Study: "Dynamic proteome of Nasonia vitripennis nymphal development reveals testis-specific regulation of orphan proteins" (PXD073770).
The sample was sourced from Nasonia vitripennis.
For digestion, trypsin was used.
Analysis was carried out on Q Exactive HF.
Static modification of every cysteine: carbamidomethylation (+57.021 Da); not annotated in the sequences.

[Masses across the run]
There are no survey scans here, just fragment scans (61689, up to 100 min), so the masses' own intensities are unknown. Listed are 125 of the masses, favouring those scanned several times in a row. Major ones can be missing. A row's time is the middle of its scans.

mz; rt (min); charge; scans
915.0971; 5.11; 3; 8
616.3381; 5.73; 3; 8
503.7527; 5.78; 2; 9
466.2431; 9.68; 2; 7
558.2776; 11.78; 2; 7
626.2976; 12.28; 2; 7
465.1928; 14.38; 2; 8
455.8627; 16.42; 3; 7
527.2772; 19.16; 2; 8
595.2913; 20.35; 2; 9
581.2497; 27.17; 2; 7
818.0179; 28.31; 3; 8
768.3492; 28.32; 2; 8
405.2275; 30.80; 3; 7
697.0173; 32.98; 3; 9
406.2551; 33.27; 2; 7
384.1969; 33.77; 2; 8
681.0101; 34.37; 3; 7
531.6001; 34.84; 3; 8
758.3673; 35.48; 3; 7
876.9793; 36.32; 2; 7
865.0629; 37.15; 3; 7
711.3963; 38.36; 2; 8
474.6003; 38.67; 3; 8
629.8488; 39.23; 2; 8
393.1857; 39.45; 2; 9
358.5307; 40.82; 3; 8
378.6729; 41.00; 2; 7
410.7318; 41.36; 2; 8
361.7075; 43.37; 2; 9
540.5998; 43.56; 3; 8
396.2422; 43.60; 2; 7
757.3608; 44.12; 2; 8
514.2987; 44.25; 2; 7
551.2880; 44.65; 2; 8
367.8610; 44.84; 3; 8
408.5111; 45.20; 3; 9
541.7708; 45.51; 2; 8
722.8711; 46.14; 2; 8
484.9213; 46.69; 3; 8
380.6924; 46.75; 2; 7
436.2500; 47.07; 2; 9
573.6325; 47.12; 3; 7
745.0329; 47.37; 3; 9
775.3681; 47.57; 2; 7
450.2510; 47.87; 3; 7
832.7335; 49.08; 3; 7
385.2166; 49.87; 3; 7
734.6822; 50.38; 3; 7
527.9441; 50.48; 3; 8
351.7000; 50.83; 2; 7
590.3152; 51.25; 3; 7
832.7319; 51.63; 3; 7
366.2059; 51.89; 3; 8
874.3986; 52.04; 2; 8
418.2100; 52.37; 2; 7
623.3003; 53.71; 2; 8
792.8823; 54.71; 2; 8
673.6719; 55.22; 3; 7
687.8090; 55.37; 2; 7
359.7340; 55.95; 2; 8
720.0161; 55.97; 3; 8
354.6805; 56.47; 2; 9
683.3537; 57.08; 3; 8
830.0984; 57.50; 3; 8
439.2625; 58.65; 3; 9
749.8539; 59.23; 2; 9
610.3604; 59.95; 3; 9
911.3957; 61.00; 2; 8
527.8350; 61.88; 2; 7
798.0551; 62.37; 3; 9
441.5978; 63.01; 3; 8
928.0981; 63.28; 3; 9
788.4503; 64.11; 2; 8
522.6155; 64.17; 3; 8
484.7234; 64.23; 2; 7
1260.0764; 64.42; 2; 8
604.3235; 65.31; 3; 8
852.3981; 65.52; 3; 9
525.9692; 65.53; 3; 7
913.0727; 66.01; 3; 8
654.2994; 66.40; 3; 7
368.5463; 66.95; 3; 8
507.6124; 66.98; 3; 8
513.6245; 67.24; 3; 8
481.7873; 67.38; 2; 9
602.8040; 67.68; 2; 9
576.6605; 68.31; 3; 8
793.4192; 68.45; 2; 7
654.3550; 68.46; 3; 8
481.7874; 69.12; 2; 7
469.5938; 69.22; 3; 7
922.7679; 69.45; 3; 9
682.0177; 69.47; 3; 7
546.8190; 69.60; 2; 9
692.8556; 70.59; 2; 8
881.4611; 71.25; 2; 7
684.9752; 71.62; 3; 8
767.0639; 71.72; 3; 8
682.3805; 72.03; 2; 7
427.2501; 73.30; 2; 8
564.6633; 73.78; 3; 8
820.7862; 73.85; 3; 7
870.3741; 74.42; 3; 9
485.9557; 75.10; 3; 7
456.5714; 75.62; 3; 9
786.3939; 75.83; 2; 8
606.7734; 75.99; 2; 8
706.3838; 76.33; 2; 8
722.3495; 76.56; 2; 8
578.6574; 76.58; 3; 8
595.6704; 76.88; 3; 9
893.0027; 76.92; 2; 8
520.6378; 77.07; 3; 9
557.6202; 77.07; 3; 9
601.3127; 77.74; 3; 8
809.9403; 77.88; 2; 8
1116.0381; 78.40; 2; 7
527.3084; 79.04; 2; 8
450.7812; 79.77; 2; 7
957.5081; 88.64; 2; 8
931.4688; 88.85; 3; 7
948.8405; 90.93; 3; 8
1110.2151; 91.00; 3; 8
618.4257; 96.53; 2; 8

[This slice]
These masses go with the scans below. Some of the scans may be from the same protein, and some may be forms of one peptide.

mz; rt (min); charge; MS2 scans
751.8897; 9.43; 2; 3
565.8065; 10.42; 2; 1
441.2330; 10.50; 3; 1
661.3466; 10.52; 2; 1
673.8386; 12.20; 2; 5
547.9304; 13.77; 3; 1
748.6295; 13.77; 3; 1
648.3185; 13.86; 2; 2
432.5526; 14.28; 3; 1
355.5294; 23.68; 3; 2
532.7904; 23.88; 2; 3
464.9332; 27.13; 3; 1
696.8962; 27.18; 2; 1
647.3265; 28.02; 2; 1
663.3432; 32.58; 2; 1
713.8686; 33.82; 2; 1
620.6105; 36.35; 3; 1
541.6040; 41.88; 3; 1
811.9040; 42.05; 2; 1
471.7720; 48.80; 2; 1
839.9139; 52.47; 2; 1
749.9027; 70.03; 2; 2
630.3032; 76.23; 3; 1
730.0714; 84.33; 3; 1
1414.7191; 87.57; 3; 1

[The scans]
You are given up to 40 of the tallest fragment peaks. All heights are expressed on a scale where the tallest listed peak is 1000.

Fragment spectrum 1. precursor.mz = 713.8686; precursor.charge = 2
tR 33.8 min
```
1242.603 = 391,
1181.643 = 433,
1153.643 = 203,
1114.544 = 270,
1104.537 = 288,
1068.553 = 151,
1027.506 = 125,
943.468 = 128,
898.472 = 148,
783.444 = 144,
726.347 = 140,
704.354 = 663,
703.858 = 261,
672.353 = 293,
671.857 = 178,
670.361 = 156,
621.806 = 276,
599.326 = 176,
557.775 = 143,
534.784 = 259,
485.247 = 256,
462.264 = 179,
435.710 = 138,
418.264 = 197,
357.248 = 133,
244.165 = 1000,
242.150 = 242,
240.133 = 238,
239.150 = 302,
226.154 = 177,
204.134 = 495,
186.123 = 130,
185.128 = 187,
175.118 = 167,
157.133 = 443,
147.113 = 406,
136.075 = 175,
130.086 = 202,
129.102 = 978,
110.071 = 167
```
Assignments: 175.118 -> y1 +R | 462.264 -> y4 +SSI | 599.326 -> y5 +H | 670.361 -> y6 +A | 783.444 -> y7 +L | 898.472 -> y8 +D | 1027.506 -> y9 +E | 1114.544 -> y10 +S | 557.775 -> y10++ | 1242.603 -> y12 +GA | 621.806 -> y12++ | 185.128 -> b2 +AI | 242.150 -> b3 +G | 157.133 -> a2 | 110.071 -> immonium H
Putative peptide: AIGASEDLAHSSIR
How sure: 99%
Source protein: cysteine desulfurase (A0A7M7HIK6)

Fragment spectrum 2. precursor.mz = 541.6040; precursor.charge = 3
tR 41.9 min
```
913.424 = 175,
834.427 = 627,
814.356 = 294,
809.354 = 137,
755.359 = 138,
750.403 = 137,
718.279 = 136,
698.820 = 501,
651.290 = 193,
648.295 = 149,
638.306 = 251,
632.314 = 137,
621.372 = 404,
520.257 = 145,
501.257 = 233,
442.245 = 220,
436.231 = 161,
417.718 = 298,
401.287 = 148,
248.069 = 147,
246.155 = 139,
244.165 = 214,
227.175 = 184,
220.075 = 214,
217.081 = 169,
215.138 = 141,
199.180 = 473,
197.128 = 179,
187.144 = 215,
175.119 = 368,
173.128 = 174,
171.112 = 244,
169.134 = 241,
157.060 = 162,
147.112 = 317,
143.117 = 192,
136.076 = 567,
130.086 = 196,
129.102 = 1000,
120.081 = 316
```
Assignments: 175.119 -> y1 +R | 436.231 -> y3 +FN | 648.295 -> y11++ | 698.820 -> y12++ +T | 755.359 -> y13++ +L | 227.175 -> b2 +IL | 199.180 -> a2 | 120.081 -> immonium F
Putative peptide: ILTSEGDKDIDFNR
How sure: 90%
Source protein: Translation initiation factor eIF2B subunit beta (100116522, A0A7M7G2X7)

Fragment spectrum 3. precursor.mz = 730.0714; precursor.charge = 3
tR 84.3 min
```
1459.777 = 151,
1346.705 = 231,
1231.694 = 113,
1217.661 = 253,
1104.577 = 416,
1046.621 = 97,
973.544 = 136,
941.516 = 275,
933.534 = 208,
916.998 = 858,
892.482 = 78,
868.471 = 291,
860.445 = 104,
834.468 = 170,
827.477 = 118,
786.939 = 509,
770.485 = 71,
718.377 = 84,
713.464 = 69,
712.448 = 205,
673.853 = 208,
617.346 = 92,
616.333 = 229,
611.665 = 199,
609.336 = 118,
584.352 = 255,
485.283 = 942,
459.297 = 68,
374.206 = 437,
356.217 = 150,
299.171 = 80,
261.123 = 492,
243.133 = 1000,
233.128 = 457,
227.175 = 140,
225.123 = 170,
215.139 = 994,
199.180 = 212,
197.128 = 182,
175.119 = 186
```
Assignments: 175.119 -> y1 +R | 485.283 -> y4 +PNV | 584.352 -> y5 +V | 712.448 -> y6 +K | 827.477 -> y7 +D | 941.516 -> y8 +N | 1104.577 -> y9 +Y | 1217.661 -> y10 +L | 609.336 -> y10++ | 1346.705 -> y11 +E | 673.853 -> y11++ | 1459.777 -> y12 +L | 786.939 -> y13++ +L | 868.471 -> y14++ +Y | 916.998 -> y15++ +P | 611.665 -> y15+++ | 973.544 -> y16++ +L | 243.133 -> b2 +EL | 356.217 -> b3 +L | 616.333 -> b5 +PY | 225.123 -> b2-H2O | 892.482 -> b15-NH3++ | 215.139 -> a2 | 197.128 -> internal VP | 233.128 -> internal PY-CO | 261.123 -> internal PY | 374.206 -> internal LPY
Putative peptide: ELLPYLLELYNDKVPNVR
How sure: 99%
Source protein: Serine/threonine-protein phosphatase 4 regulatory subunit 1 (100120252, A0A7M7G4L5)
Another precursor seems to contribute: LIGQIVSSITASLR, charge 2, m/z 729.44; its peaks: 227.175 -> b2 | 834.468 -> y8 | 933.534 -> y9 | 1046.621 -> y10 | 1231.694 -> y12

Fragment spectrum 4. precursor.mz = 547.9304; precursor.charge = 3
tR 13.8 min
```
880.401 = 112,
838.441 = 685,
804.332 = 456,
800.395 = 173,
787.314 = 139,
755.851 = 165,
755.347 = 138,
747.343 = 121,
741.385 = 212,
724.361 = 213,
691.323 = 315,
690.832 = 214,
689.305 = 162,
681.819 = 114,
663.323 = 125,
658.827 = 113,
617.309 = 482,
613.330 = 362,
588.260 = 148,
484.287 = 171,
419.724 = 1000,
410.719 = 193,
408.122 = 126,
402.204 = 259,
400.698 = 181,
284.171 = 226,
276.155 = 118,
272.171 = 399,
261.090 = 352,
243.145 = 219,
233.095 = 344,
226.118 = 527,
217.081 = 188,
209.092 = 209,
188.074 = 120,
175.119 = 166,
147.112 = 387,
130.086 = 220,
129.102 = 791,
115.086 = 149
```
Assignments: 147.112 -> y1 +K | 284.171 -> y2 +H | 484.287 -> y4 +SL | 613.330 -> y5 +E | 741.385 -> y6 +Q | 838.441 -> y7 +P | 419.724 -> y7++ | 243.145 -> b2 +NK | 588.260 -> b5 +TDE | 689.305 -> b6 +T | 804.332 -> b7 +D | 129.102 -> y1-H2O | 130.086 -> y1-NH3 | 724.361 -> y6-NH3 | 410.719 -> y7-H2O++ | 755.851 -> y13-NH3++ | 226.118 -> b2-NH3 | 787.314 -> b7-NH3 | 217.081 -> internal TD
Putative peptide: NKTDETDPQESLHK
How sure: 99%
Source protein: Translation initiation factor eIF2B subunit beta (100116522, A0A7M7G2X7)

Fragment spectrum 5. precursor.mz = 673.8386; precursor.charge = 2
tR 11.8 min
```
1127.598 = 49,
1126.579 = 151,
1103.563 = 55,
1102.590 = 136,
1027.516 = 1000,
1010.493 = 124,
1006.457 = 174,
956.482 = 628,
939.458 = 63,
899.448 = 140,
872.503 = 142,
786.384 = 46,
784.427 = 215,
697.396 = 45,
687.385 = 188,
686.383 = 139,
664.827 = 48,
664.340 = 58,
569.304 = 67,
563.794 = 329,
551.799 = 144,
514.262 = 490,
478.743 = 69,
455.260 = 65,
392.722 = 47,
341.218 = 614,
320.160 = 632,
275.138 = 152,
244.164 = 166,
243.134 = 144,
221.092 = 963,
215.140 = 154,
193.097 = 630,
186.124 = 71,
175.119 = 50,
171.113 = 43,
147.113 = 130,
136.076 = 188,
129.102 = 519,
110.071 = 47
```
Assignments: 147.113 -> y1 +K | 244.164 -> y2 +P | 341.218 -> y3 +P | 455.260 -> y4 +N | 569.304 -> y5 +N | 697.396 -> y6 +K | 784.427 -> y7 +S | 392.722 -> y7++ | 899.448 -> y8 +D | 956.482 -> y9 +G | 478.743 -> y9++ | 1027.516 -> y10 +A | 514.262 -> y10++ | 1126.579 -> y11 +V | 563.794 -> y11++ | 221.092 -> b2 +GY | 320.160 -> b3 +V | 1006.457 -> b10 | 129.102 -> y1-H2O | 939.458 -> y9-NH3 | 1010.493 -> y10-NH3 | 193.097 -> a2 | 664.827 -> precursor-H2O++ | 171.113 -> internal VA | 136.076 -> immonium Y
Putative peptide: GYVAGDSKNNPPK
How sure: 99%
Source protein: Elongation factor 1-alpha (100114226, A0A7M7LUH4)

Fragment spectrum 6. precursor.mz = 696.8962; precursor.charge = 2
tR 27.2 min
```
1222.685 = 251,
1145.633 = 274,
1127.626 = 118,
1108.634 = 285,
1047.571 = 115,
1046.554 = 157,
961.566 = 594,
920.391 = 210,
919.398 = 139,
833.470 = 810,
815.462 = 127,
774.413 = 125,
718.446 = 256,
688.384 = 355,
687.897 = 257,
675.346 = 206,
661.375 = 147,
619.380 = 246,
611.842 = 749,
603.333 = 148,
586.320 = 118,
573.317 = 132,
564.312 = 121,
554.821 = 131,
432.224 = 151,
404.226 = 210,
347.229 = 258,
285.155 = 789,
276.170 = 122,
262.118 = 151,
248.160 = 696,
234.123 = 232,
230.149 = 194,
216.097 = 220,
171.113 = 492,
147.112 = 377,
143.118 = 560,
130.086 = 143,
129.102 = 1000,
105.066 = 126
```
Assignments: 147.112 -> y1 +K | 248.160 -> y2 +T | 347.229 -> y3 +V | 619.380 -> y6 +SGK | 718.446 -> y7 +V | 833.470 -> y8 +D | 961.566 -> y9 +K | 1108.634 -> y10 +F | 554.821 -> y10++ | 1222.685 -> y11 +N | 611.842 -> y11++ | 661.375 -> y12++ +V | 171.113 -> b2 +AV | 285.155 -> b3 +N | 432.224 -> b4 +F | 675.346 -> b6 +KD | 774.413 -> b7 +V | 1046.554 -> b10 +SGK | 1145.633 -> b11 +V | 573.317 -> b11++ | 129.102 -> y1-H2O | 130.086 -> y1-NH3 | 230.149 -> y2-H2O | 815.462 -> y8-H2O | 603.333 -> y11-NH3++ | 1127.626 -> b11-H2O | 564.312 -> b11-H2O++ | 143.118 -> a2 | 404.226 -> a4 | 687.897 -> precursor-H2O++ | 688.384 -> precursor-NH3++ | 234.123 -> internal NF-CO | 262.118 -> internal NF | 276.170 -> internal FK
Putative peptide: AVNFKDVSGKVTK
How sure: 99%
Source protein: Elongation factor 1-alpha (100114226, A0A7M7LUH4)

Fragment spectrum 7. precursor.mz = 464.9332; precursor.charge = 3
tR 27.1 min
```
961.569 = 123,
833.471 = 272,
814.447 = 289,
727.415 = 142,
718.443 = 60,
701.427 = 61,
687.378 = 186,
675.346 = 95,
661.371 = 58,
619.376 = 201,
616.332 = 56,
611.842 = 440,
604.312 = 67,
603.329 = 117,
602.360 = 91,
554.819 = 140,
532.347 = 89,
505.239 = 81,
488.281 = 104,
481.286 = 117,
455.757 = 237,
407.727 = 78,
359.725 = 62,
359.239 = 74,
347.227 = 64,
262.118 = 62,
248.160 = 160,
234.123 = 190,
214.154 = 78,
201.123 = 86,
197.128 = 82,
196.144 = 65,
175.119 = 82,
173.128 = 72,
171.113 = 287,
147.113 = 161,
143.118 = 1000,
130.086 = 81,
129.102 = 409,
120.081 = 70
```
Same neutral mass as scan 6, in a different charge state and at about the same time. Shared peaks include that scan's y3, y6, y7, y8, y9, y10++, y11++ and y12++.
Assignments: 147.113 -> y1 +K | 248.160 -> y2 +T | 347.227 -> y3 +V | 532.347 -> y5 +GK | 619.376 -> y6 +S | 718.443 -> y7 +V | 359.725 -> y7++ | 833.471 -> y8 +D | 961.569 -> y9 +K | 481.286 -> y9++ | 554.819 -> y10++ +F | 611.842 -> y11++ +N | 661.371 -> y12++ +V | 171.113 -> b2 +AV | 675.346 -> b6 | 129.102 -> y1-H2O | 130.086 -> y1-NH3 | 603.329 -> y11-NH3++ | 143.118 -> a2 | 173.128 -> internal VT-CO | 201.123 -> internal VT | 234.123 -> internal NF-CO | 262.118 -> internal NF | 505.239 -> internal NFKD | 120.081 -> immonium F
Putative peptide: AVNFKDVSGKVTK
How sure: 99%
Source protein: Elongation factor 1-alpha (100114226, A0A7M7LUH4)

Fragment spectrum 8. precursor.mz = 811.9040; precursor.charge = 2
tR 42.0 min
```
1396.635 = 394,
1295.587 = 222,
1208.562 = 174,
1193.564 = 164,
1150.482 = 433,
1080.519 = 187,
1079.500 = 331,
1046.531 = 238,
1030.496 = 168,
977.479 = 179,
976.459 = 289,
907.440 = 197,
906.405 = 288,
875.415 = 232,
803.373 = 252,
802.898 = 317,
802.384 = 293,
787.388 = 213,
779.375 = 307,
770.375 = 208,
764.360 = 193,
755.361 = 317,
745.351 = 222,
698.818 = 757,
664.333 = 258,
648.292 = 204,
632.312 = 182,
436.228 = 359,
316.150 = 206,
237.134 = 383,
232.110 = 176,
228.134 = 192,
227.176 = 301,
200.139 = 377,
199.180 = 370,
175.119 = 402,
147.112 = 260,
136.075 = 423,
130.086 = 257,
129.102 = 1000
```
The same neutral mass as scan 2, at another charge and at about the same time. Shared peaks include scan 2's b2, y1, y3, y11++, y12++ and y13++.
Assignments: 175.119 -> y1 +R | 436.228 -> y3 +FN | 664.333 -> y5 +ID | 779.375 -> y6 +D | 1079.500 -> y9 +GDK | 1208.562 -> y10 +E | 1295.587 -> y11 +S | 648.292 -> y11++ | 1396.635 -> y12 +T | 698.818 -> y12++ | 755.361 -> y13++ +L | 227.176 -> b2 +IL | 199.180 -> a2 | 802.898 -> precursor-H2O++
Putative peptide: ILTSEGDKDIDFNR
How sure: 99%
Source protein: Translation initiation factor eIF2B subunit beta (100116522, A0A7M7G2X7)

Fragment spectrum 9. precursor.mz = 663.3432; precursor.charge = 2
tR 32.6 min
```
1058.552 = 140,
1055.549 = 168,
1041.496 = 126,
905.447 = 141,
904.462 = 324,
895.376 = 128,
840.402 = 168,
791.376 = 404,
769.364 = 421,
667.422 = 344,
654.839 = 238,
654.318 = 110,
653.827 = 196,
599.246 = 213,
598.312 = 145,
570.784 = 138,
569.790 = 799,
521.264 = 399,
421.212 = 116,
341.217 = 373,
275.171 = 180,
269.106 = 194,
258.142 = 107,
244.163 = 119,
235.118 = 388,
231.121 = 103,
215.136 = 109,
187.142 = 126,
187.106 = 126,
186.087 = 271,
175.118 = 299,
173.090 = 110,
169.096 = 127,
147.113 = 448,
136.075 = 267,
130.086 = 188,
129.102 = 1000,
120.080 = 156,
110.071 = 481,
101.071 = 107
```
Assignments: 147.113 -> y1 +K | 791.376 -> y7 | 904.462 -> y8 +I | 521.264 -> y9++ +H | 569.790 -> y10++ +P | 187.106 -> b2 +VS | 129.102 -> y1-H2O | 130.086 -> y1-NH3 | 258.142 -> y2-H2O | 169.096 -> b2-H2O | 110.071 -> immonium H
Putative peptide: VSPHIGDELTEK with an M+1 precursor
How sure: 90%
Source protein: Serine/threonine-protein phosphatase 4 regulatory subunit 1 (100120252, A0A7M7G4L5)

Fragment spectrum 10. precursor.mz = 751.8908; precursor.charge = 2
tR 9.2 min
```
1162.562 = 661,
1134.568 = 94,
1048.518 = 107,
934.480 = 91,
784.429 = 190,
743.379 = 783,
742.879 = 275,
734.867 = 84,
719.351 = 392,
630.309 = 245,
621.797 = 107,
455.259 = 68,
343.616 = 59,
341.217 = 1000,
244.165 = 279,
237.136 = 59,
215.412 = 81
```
Relative to scan 5, this peptide measures about 156.10 Da heavier. Shared peaks include scan 5's y2, y3, y4 and y7. Moved by the same mass: that scan's b10 to 1162.562 (b11 here).
Assignments: 244.165 -> y2 +PK | 341.217 -> y3 +P | 455.259 -> y4 +N | 784.429 -> y7 +SKN | 719.351 -> b7 | 934.480 -> b9 +SK | 1048.518 -> b10 +N | 1162.562 -> b11 +N | 630.309 -> b12++ +P | 621.797 -> b12-NH3++ | 1134.568 -> a11 | 742.879 -> precursor-H2O++ | 743.379 -> precursor-NH3++
Putative peptide: RGYVAGDSKNNPPK
How sure: 90%
Source protein: Elongation factor 1-alpha (100114226, A0A7M7LUH4)

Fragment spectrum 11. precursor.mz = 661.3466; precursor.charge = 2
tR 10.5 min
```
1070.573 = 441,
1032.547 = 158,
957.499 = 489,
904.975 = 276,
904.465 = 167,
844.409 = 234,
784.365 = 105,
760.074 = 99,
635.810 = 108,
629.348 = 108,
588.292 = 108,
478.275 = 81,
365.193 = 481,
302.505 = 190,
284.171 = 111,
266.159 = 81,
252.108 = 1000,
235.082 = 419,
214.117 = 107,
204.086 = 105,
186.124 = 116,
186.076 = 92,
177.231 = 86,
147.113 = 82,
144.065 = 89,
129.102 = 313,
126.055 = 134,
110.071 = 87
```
Assignments: 147.113 -> y1 +K | 284.171 -> y2 +H | 844.409 -> y7 | 957.499 -> y8 +I | 1070.573 -> y9 +I | 252.108 -> b2 +NH | 365.193 -> b3 +I | 478.275 -> b4 +I | 588.292 -> b10++ | 129.102 -> y1-H2O | 266.159 -> y2-H2O | 235.082 -> b2-NH3 | 110.071 -> immonium H
Putative peptide: NHIITTQTEHK
How sure: 99%
Source protein: cysteine desulfurase (A0A7M7HIK6)

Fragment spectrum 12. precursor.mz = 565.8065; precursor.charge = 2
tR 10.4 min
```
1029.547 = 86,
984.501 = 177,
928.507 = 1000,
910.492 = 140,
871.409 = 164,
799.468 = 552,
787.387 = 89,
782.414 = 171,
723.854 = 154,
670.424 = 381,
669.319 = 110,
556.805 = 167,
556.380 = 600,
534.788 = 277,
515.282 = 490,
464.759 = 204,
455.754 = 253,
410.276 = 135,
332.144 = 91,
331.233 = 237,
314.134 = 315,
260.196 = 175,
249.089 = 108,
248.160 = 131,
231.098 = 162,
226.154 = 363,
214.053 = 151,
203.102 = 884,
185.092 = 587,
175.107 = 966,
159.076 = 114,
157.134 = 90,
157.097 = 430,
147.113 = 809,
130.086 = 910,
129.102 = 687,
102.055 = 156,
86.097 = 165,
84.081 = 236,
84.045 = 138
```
Assignments: 147.113 -> y1 +K | 260.196 -> y2 +I | 331.233 -> y3 +A | 556.380 -> y5 +PK | 670.424 -> y6 +N | 799.468 -> y7 +E | 928.507 -> y8 +E | 464.759 -> y8++ | 1029.547 -> y9 +T | 515.282 -> y9++ | 203.102 -> b2 +TT | 332.144 -> b3 +E | 871.409 -> b8 | 984.501 -> b9 +I | 129.102 -> y1-H2O | 130.086 -> y1-NH3 | 910.492 -> y8-H2O | 455.754 -> y8-H2O++ | 185.092 -> b2-H2O | 314.134 -> b3-H2O | 175.107 -> a2 | 556.805 -> precursor-H2O++ | 226.154 -> internal PK | 231.098 -> internal TE | 410.276 -> internal PKAI | 84.045 -> immonium E-H2O | 84.081 -> immonium K-NH3 | 86.097 -> immonium L/I | 102.055 -> immonium E
Putative peptide: TTEENPKAIK
How sure: 99%
Source protein: Elongation factor 1-alpha (100114226, A0A7M7LUH4)

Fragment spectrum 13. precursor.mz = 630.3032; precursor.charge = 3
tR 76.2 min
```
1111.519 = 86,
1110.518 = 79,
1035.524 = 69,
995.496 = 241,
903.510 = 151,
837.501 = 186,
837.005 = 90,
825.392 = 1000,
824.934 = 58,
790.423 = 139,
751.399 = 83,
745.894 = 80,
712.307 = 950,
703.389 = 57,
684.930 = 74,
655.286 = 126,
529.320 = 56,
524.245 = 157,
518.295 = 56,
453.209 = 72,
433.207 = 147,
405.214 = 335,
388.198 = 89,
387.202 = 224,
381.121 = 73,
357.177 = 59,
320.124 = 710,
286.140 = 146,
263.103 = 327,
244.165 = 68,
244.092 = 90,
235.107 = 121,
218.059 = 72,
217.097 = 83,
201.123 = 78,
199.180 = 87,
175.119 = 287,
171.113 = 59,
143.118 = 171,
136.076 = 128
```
Assignments: 175.119 -> y1 +R | 825.392 -> b8 | 524.245 -> y8-NH3++
Putative peptide: SGFSGFNKRNFDEIDR
How sure: 25%
Alternatives: something else (confidence 75%)
Source protein: Orcokinin (A0A7M7LU68), if the peptide is right
Another precursor seems to contribute: DAGIISGLQVMR, charge 2, m/z 630.34; its peaks: 244.092 -> b3 | 357.177 -> b4 | 703.389 -> y6 | 790.423 -> y7 | 903.510 -> y8

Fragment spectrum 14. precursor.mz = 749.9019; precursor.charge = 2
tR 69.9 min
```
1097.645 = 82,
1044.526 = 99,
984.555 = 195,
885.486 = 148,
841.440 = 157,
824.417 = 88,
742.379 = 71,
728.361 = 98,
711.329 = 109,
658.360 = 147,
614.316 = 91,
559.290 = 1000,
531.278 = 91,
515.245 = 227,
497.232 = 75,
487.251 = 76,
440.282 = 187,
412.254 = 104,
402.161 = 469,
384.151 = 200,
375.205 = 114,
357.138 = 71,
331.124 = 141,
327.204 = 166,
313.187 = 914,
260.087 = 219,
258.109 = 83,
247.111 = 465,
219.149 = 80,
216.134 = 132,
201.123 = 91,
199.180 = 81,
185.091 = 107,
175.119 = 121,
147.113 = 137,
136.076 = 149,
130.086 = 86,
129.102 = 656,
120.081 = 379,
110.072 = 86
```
Assignments: 247.111 -> y2 +PM | 375.205 -> y3 +K | 559.290 -> y5 +PS | 658.360 -> y6 +V | 885.486 -> y8 +NL | 984.555 -> y9 +V | 1097.645 -> y10 +I | 260.087 -> b3 +SGD | 331.124 -> b4 +A | 402.161 -> b5 +A | 515.245 -> b6 +I | 614.316 -> b7 +V | 728.361 -> b8 +N | 841.440 -> b9 +L | 384.151 -> b5-H2O | 497.232 -> b6-H2O | 711.329 -> b8-NH3 | 824.417 -> b9-NH3 | 487.251 -> a6 | 185.091 -> internal PS | 216.134 -> internal SK | 258.109 -> internal DAA | 313.187 -> internal PSK | 327.204 -> internal IVN | 412.254 -> internal VPSK
Putative peptide: SGDAAIVNLVPSKPM
How sure: 99%
Source protein: Elongation factor 1-alpha (100114226, A0A7M7LUH4)

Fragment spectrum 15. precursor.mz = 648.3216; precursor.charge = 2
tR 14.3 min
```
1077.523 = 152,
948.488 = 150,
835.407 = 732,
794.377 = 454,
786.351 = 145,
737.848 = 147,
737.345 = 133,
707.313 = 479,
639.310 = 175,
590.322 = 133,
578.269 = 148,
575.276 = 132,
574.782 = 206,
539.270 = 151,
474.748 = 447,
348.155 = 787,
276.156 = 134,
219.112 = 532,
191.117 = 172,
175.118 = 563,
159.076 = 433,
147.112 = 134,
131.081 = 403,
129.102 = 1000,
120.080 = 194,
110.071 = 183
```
Assignments: 175.118 -> y1 +R | 578.269 -> y4 +KCD | 707.313 -> y5 +E | 835.407 -> y6 +K | 948.488 -> y7 +I | 474.748 -> y7++ | 1077.523 -> y8 +E | 539.270 -> y8++ | 574.782 -> y9++ +A | 219.112 -> b2 +FA | 348.155 -> b3 +E | 191.117 -> a2 | 639.310 -> precursor-H2O++ | 120.080 -> immonium F
Putative peptide: FAEIKEKCDR
How sure: 99%
Source protein: Elongation factor 1-alpha (100114226, A0A7M7LUH4)

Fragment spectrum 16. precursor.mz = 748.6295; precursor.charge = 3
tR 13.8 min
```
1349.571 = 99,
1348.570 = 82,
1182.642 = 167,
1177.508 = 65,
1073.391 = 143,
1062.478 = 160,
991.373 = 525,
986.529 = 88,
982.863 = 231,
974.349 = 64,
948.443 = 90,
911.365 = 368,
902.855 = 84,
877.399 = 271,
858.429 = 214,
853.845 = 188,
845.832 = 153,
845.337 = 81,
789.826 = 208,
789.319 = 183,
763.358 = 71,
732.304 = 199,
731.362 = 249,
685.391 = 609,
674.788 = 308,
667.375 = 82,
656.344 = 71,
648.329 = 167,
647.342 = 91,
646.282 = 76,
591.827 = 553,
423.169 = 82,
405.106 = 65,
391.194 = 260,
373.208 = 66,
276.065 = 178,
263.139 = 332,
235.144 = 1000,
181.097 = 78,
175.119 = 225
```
Assignments: 175.119 -> y1 +R | 391.194 -> y3 +TD | 648.329 -> y5 +EK | 763.358 -> y6 +D | 877.399 -> y7 +N | 948.443 -> y8 +A | 1062.478 -> y9 +N | 1177.508 -> y10 +D | 646.282 -> y11++ +N | 1348.570 -> y12 +G | 674.788 -> y12++ | 732.304 -> y13++ +D | 789.319 -> y14++ +N | 853.845 -> y15++ +E | 911.365 -> y16++ +D | 991.373 -> y17++ +C | 263.139 -> b2 +VY | 423.169 -> b3 +C | 845.337 -> y15-NH3++ | 982.863 -> y17-NH3++ | 235.144 -> a2 | 276.065 -> internal CD | 405.106 -> internal CDE | 789.826 -> y14++ M+1 | 845.832 -> y15-NH3++ M+1 | 1349.571 -> y12 M+1
Putative peptide: VYCDENDGNDNANDEKTDR
How sure: 99%
Source protein: Serine/threonine-protein phosphatase 4 regulatory subunit 1 (100120252, A0A7M7G4L5)

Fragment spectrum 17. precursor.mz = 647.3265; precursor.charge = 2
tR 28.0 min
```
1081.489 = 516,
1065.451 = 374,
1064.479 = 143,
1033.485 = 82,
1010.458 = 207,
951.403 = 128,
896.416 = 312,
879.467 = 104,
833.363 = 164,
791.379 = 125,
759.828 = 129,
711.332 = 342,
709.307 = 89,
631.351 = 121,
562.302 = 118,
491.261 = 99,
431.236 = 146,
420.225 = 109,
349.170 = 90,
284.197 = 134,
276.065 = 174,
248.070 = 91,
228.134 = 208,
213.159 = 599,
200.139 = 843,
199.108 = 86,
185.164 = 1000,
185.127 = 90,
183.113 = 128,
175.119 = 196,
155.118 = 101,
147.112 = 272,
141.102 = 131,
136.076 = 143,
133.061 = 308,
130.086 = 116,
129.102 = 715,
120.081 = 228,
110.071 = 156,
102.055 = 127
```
Assignments: 147.112 -> y1 +K | 349.170 -> y3 +SD | 711.332 -> y7 | 896.416 -> y9 +GQ | 1010.458 -> y10 +N | 1081.489 -> y11 +A | 213.159 -> b2 +VL | 284.197 -> b3 +A | 129.102 -> y1-H2O | 130.086 -> y1-NH3 | 185.164 -> a2 | 185.127 -> internal LA | 120.081 -> immonium F
Putative peptide: VLANGQGGTFSDK
How sure: 99%
Source protein: EF-hand domain-containing protein (A0A7M7PZJ0)
Another precursor seems to contribute: NINCNDAACLK, charge 2, m/z 646.79; its peaks: 228.134 -> b2 | 420.225 -> y3 | 491.261 -> y4 | 562.302 -> y5 | 951.403 -> y8 | 1065.451 -> y9

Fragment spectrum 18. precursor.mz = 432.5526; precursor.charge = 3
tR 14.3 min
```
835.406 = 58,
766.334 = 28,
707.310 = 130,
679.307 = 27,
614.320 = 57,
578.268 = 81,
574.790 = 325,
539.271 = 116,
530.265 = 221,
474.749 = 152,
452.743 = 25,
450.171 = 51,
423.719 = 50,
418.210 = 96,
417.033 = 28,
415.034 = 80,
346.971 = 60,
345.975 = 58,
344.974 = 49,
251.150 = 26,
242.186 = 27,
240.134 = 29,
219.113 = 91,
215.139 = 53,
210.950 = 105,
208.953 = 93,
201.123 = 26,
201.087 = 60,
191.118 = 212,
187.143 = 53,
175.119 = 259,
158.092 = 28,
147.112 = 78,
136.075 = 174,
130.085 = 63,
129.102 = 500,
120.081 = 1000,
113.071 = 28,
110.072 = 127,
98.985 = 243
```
Same neutral mass as scan 15, at another charge and at about the same time. Recurring here: that scan's b2, y1, y4, y5, y6, y7++, y8++ and y9++.
Assignments: 175.119 -> y1 +R | 450.171 -> y3 +CD | 578.268 -> y4 +K | 707.310 -> y5 +E | 835.406 -> y6 +K | 418.210 -> y6++ | 474.749 -> y7++ +I | 539.271 -> y8++ +E | 574.790 -> y9++ +A | 219.113 -> b2 +FA | 158.092 -> y1-NH3 | 530.265 -> y8-H2O++ | 191.118 -> a2 | 201.087 -> internal AE | 242.186 -> internal IK | 120.081 -> immonium F
Putative peptide: FAEIKEKCDR
How sure: 99%
Source protein: Elongation factor 1-alpha (100114226, A0A7M7LUH4)

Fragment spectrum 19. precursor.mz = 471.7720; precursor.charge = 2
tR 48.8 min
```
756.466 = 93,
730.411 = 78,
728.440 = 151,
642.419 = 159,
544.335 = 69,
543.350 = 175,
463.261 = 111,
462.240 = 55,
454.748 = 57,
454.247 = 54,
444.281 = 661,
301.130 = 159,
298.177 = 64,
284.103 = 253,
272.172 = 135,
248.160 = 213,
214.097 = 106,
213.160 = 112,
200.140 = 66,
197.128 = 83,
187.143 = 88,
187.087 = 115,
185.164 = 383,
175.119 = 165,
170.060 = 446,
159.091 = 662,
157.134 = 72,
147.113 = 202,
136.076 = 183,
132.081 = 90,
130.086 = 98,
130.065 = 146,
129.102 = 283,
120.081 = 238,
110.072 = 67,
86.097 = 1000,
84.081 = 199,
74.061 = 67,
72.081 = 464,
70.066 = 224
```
Assignments: 147.113 -> y1 +K | 248.160 -> y2 +T | 444.281 -> y4 +PV | 543.350 -> y5 +V | 642.419 -> y6 +V | 756.466 -> y7 +N | 301.130 -> b2 +WN | 129.102 -> y1-H2O | 130.086 -> y1-NH3 | 284.103 -> b2-NH3 | 463.261 -> precursor-NH3++ | 197.128 -> internal VP | 298.177 -> internal PVT | 70.066 -> immonium P | 72.081 -> immonium V | 74.061 -> immonium T | 84.081 -> immonium K-NH3 | 159.091 -> immonium W
Putative peptide: WNVVPVTK
How sure: 99%
Source protein: Serine/threonine-protein phosphatase 4 regulatory subunit 1 (100120252, A0A7M7G4L5)

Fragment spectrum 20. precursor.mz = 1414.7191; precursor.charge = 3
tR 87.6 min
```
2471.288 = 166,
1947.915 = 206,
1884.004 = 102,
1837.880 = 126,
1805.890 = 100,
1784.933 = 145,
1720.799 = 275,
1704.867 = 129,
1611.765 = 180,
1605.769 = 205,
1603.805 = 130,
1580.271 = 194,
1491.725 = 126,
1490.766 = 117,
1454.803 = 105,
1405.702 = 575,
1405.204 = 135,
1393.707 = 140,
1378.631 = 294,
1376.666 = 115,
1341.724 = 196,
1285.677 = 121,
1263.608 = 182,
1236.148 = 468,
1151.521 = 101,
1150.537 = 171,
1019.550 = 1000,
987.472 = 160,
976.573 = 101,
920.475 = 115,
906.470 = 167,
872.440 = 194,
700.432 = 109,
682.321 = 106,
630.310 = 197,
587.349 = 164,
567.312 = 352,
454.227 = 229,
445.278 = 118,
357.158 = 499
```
Assignments: -
Putative peptide: unknown

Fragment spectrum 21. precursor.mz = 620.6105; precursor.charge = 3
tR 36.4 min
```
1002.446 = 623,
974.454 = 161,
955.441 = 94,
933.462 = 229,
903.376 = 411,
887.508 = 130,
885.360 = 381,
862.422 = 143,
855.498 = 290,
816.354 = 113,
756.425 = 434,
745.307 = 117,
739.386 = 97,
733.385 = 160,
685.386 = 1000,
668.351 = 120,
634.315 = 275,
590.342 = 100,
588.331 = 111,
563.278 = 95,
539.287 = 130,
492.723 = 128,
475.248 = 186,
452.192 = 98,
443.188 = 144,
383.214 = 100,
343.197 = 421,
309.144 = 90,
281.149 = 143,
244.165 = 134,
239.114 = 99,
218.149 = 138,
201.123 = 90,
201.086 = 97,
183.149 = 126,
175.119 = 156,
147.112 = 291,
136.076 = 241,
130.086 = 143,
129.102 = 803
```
Assignments: 175.119 -> y1 +R | 383.214 -> y3 +HA | 668.351 -> y6 +AVD | 739.386 -> y7 +A | 239.114 -> b2 +TH | 136.076 -> immonium Y
Putative peptide: THMYGWESEAAVDHAR
How sure: 90%
Source protein: cysteine desulfurase (A0A7M7HIK6)
Another precursor seems to contribute: EQRSEDASVVAPIEQAK, charge 3, m/z 619.65; its peaks: 147.112 -> y1 | 218.149 -> y2 | 475.248 -> y4 | 588.331 -> y5 | 685.386 -> y6 | 745.307 -> b6 | 756.425 -> y7 | 855.498 -> y8 | 903.376 -> b8 | 1002.446 -> b9

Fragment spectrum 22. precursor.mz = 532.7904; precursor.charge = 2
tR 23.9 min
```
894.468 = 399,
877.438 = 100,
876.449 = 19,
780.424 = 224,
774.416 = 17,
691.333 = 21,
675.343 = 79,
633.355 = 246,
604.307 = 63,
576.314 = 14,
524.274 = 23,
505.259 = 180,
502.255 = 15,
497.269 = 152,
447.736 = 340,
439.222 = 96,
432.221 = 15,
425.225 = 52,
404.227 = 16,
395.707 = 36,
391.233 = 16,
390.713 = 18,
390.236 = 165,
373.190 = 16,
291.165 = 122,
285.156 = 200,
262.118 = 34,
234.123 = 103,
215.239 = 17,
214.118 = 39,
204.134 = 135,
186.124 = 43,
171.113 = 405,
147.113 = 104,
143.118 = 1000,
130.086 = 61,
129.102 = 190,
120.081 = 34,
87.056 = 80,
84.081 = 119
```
Against scan 7, this peptide measures about 328.21 Da lighter. Shared peaks include that scan's b2, b6 and y1. Shifted by that mass: that scan's y5 to 204.134 (y2 here), y6 to 291.165 (y3 here), y7 to 390.236 (y4 here), y8 to 505.259 (y5 here), y9 to 633.355 (y6 here).
Assignments: 147.113 -> y1 +K | 204.134 -> y2 +G | 291.165 -> y3 +S | 390.236 -> y4 +V | 505.259 -> y5 +D | 633.355 -> y6 +K | 780.424 -> y7 +F | 390.713 -> y7++ | 894.468 -> y8 +N | 447.736 -> y8++ | 497.269 -> y9++ +V | 171.113 -> b2 +AV | 285.156 -> b3 +N | 432.221 -> b4 +F | 675.343 -> b6 +KD | 774.416 -> b7 +V | 129.102 -> y1-H2O | 130.086 -> y1-NH3 | 186.124 -> y2-H2O | 876.449 -> y8-H2O | 877.438 -> y8-NH3 | 439.222 -> y8-NH3++ | 143.118 -> a2 | 404.227 -> a4 | 524.274 -> precursor-NH3++ | 214.118 -> internal VN | 234.123 -> internal NF-CO | 262.118 -> internal NF | 84.081 -> immonium K-NH3 | 87.056 -> immonium N | 120.081 -> immonium F
Putative peptide: AVNFKDVSGK
How sure: 99%
Source protein: Elongation factor 1-alpha (100114226, A0A7M7LUH4)

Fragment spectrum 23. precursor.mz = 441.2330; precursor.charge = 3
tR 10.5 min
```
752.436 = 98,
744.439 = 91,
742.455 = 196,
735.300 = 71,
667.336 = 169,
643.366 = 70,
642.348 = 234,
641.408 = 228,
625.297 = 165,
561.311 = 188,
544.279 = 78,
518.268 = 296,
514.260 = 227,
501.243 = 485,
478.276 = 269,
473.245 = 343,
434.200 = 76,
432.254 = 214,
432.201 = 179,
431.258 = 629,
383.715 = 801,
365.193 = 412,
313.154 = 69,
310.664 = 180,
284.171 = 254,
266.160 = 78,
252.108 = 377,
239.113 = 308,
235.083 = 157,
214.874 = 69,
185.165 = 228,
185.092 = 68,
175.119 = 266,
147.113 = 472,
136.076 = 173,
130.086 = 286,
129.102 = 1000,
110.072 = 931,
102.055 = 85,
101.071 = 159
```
Same neutral mass as scan 11, at another charge and at about the same time. Recurring here: that scan's b2, b3, b4, y1 and y2.
Assignments: 147.113 -> y1 +K | 284.171 -> y2 +H | 514.260 -> y4 +TE | 252.108 -> b2 +NH | 365.193 -> b3 +I | 478.276 -> b4 +I | 129.102 -> y1-H2O | 130.086 -> y1-NH3 | 266.160 -> y2-H2O | 625.297 -> y5-NH3 | 313.154 -> y5-NH3++ | 235.083 -> b2-NH3 | 561.311 -> b5-H2O | 101.071 -> immonium Q | 102.055 -> immonium E | 110.072 -> immonium H
Putative peptide: NHIITTQTEHK
How sure: 99%
Source protein: cysteine desulfurase (A0A7M7HIK6)

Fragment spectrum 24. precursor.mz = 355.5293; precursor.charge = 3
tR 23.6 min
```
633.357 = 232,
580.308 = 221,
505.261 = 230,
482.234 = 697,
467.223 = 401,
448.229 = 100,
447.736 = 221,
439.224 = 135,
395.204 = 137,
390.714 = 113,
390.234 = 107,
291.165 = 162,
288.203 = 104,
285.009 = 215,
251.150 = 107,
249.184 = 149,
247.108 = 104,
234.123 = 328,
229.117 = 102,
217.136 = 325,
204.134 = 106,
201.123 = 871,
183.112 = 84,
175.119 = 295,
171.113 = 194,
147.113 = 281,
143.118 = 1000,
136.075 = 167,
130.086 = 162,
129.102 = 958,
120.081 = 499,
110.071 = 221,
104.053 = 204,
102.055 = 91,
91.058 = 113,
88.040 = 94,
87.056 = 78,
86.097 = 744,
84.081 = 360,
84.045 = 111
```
The same neutral mass as scan 22, at another charge and at about the same time. The peaks in common include that scan's y1, y2, y3, y4, y5, y6, y7++ and y8++.
Assignments: 147.113 -> y1 +K | 204.134 -> y2 +G | 291.165 -> y3 +S | 390.234 -> y4 +V | 505.261 -> y5 +D | 633.357 -> y6 +K | 390.714 -> y7++ +F | 447.736 -> y8++ +N | 171.113 -> b2 +AV | 129.102 -> y1-H2O | 130.086 -> y1-NH3 | 439.224 -> y8-NH3++ | 143.118 -> a2 | 84.081 -> immonium K-NH3 | 87.056 -> immonium N | 88.040 -> immonium D | 120.081 -> immonium F
Putative peptide: AVNFKDVSGK
How sure: 99%
Source protein: Elongation factor 1-alpha (100114226, A0A7M7LUH4)

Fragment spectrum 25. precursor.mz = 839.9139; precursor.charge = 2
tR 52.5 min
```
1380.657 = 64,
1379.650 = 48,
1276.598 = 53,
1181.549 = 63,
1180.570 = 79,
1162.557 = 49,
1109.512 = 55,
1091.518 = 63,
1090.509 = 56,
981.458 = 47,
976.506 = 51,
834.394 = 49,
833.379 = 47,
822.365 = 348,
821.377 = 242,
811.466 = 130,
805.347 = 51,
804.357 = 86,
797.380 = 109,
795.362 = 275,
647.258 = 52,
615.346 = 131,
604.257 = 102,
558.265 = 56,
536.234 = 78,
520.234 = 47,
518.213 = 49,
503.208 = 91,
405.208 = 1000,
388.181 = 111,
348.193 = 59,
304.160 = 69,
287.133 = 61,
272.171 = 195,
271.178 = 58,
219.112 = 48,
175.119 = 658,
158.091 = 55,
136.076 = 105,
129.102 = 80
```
Assignments: 175.119 -> y1 +R | 272.171 -> y2 +P | 833.379 -> y7 | 348.193 -> b3 +ALY | 158.091 -> y1-NH3 | 136.076 -> immonium Y
Putative peptide: ALYLDAQATTPM(+15.99)DPR
How sure: 60%
Alternatives: AVERNQMLMTQAMR (confidence 20%); something else (confidence 20%)
Source protein: cysteine desulfurase (A0A7M7HIK6), if the peptide is right

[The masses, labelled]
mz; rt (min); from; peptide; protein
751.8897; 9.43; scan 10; RGYVAGDSKNNPPK; Elongation factor 1-alpha (A0A7M7LUH4)
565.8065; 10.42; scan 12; TTEENPKAIK; Elongation factor 1-alpha (A0A7M7LUH4)
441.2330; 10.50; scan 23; NHIITTQTEHK; cysteine desulfurase (A0A7M7HIK6)
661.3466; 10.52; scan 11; NHIITTQTEHK; cysteine desulfurase (A0A7M7HIK6)
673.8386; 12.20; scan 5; GYVAGDSKNNPPK; Elongation factor 1-alpha (A0A7M7LUH4)
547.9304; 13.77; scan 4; NKTDETDPQESLHK; Translation initiation factor eIF2B subunit beta (A0A7M7G2X7)
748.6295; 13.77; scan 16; VYCDENDGNDNANDEKTDR; Serine/threonine-protein phosphatase 4 regulatory subunit 1 (A0A7M7G4L5)
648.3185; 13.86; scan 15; FAEIKEKCDR; Elongation factor 1-alpha (A0A7M7LUH4)
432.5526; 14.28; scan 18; FAEIKEKCDR; Elongation factor 1-alpha (A0A7M7LUH4)
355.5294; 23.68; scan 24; AVNFKDVSGK; Elongation factor 1-alpha (A0A7M7LUH4)
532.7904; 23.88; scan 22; AVNFKDVSGK; Elongation factor 1-alpha (A0A7M7LUH4)
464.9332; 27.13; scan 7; AVNFKDVSGKVTK; Elongation factor 1-alpha (A0A7M7LUH4)
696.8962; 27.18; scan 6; AVNFKDVSGKVTK; Elongation factor 1-alpha (A0A7M7LUH4)
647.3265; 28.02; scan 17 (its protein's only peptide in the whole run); VLANGQGGTFSDK; EF-hand domain-containing protein (A0A7M7PZJ0) (rests on one peptide)
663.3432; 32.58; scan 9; VSPHIGDELTEK with an M+1 precursor; Serine/threonine-protein phosphatase 4 regulatory subunit 1 (A0A7M7G4L5)
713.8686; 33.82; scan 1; AIGASEDLAHSSIR; cysteine desulfurase (A0A7M7HIK6)
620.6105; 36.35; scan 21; THMYGWESEAAVDHAR; cysteine desulfurase (A0A7M7HIK6)
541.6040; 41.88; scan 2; ILTSEGDKDIDFNR; Translation initiation factor eIF2B subunit beta (A0A7M7G2X7)
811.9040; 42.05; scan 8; ILTSEGDKDIDFNR; Translation initiation factor eIF2B subunit beta (A0A7M7G2X7)
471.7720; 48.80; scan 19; WNVVPVTK; Serine/threonine-protein phosphatase 4 regulatory subunit 1 (A0A7M7G4L5)
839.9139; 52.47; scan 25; ALYLDAQATTPM(+15.99)DPR (uncertain); cysteine desulfurase (A0A7M7HIK6), if the peptide is right
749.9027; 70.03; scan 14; SGDAAIVNLVPSKPM; Elongation factor 1-alpha (A0A7M7LUH4)
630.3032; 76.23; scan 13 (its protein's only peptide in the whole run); SGFSGFNKRNFDEIDR (only a guess); Orcokinin (A0A7M7LU68), if the peptide is right (rests on one peptide)
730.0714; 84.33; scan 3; ELLPYLLELYNDKVPNVR; Serine/threonine-protein phosphatase 4 regulatory subunit 1 (A0A7M7G4L5)
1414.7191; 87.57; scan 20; unlabelled; -

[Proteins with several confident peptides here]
- Scans 1, 11, 21 and 23: 3 peptides of cysteine desulfurase (A0A7M7HIK6). These scans cover residues 86-101, 141-151 and 388-401 of its 451 residues. Scan 25 may belong here too.
- Scans 2, 4 and 8: 2 peptides of Translation initiation factor eIF2B subunit beta (100116522, A0A7M7G2X7). These scans cover residues 95-122 of its 352 residues.
- Scans 3, 9, 16 and 19: 4 peptides of Serine/threonine-protein phosphatase 4 regulatory subunit 1 (100120252, A0A7M7G4L5). These scans cover residues 199-210, 349-356, 452-470 and 840-857 of its 911 residues.
- Scans 5, 6, 7, 10, 12, 14, 15, 18, 22 and 24: 7 peptides of Elongation factor 1-alpha (100114226, A0A7M7LUH4). These scans cover residues 322-335, 372-381, 386-410 and 440-452 of its 461 residues.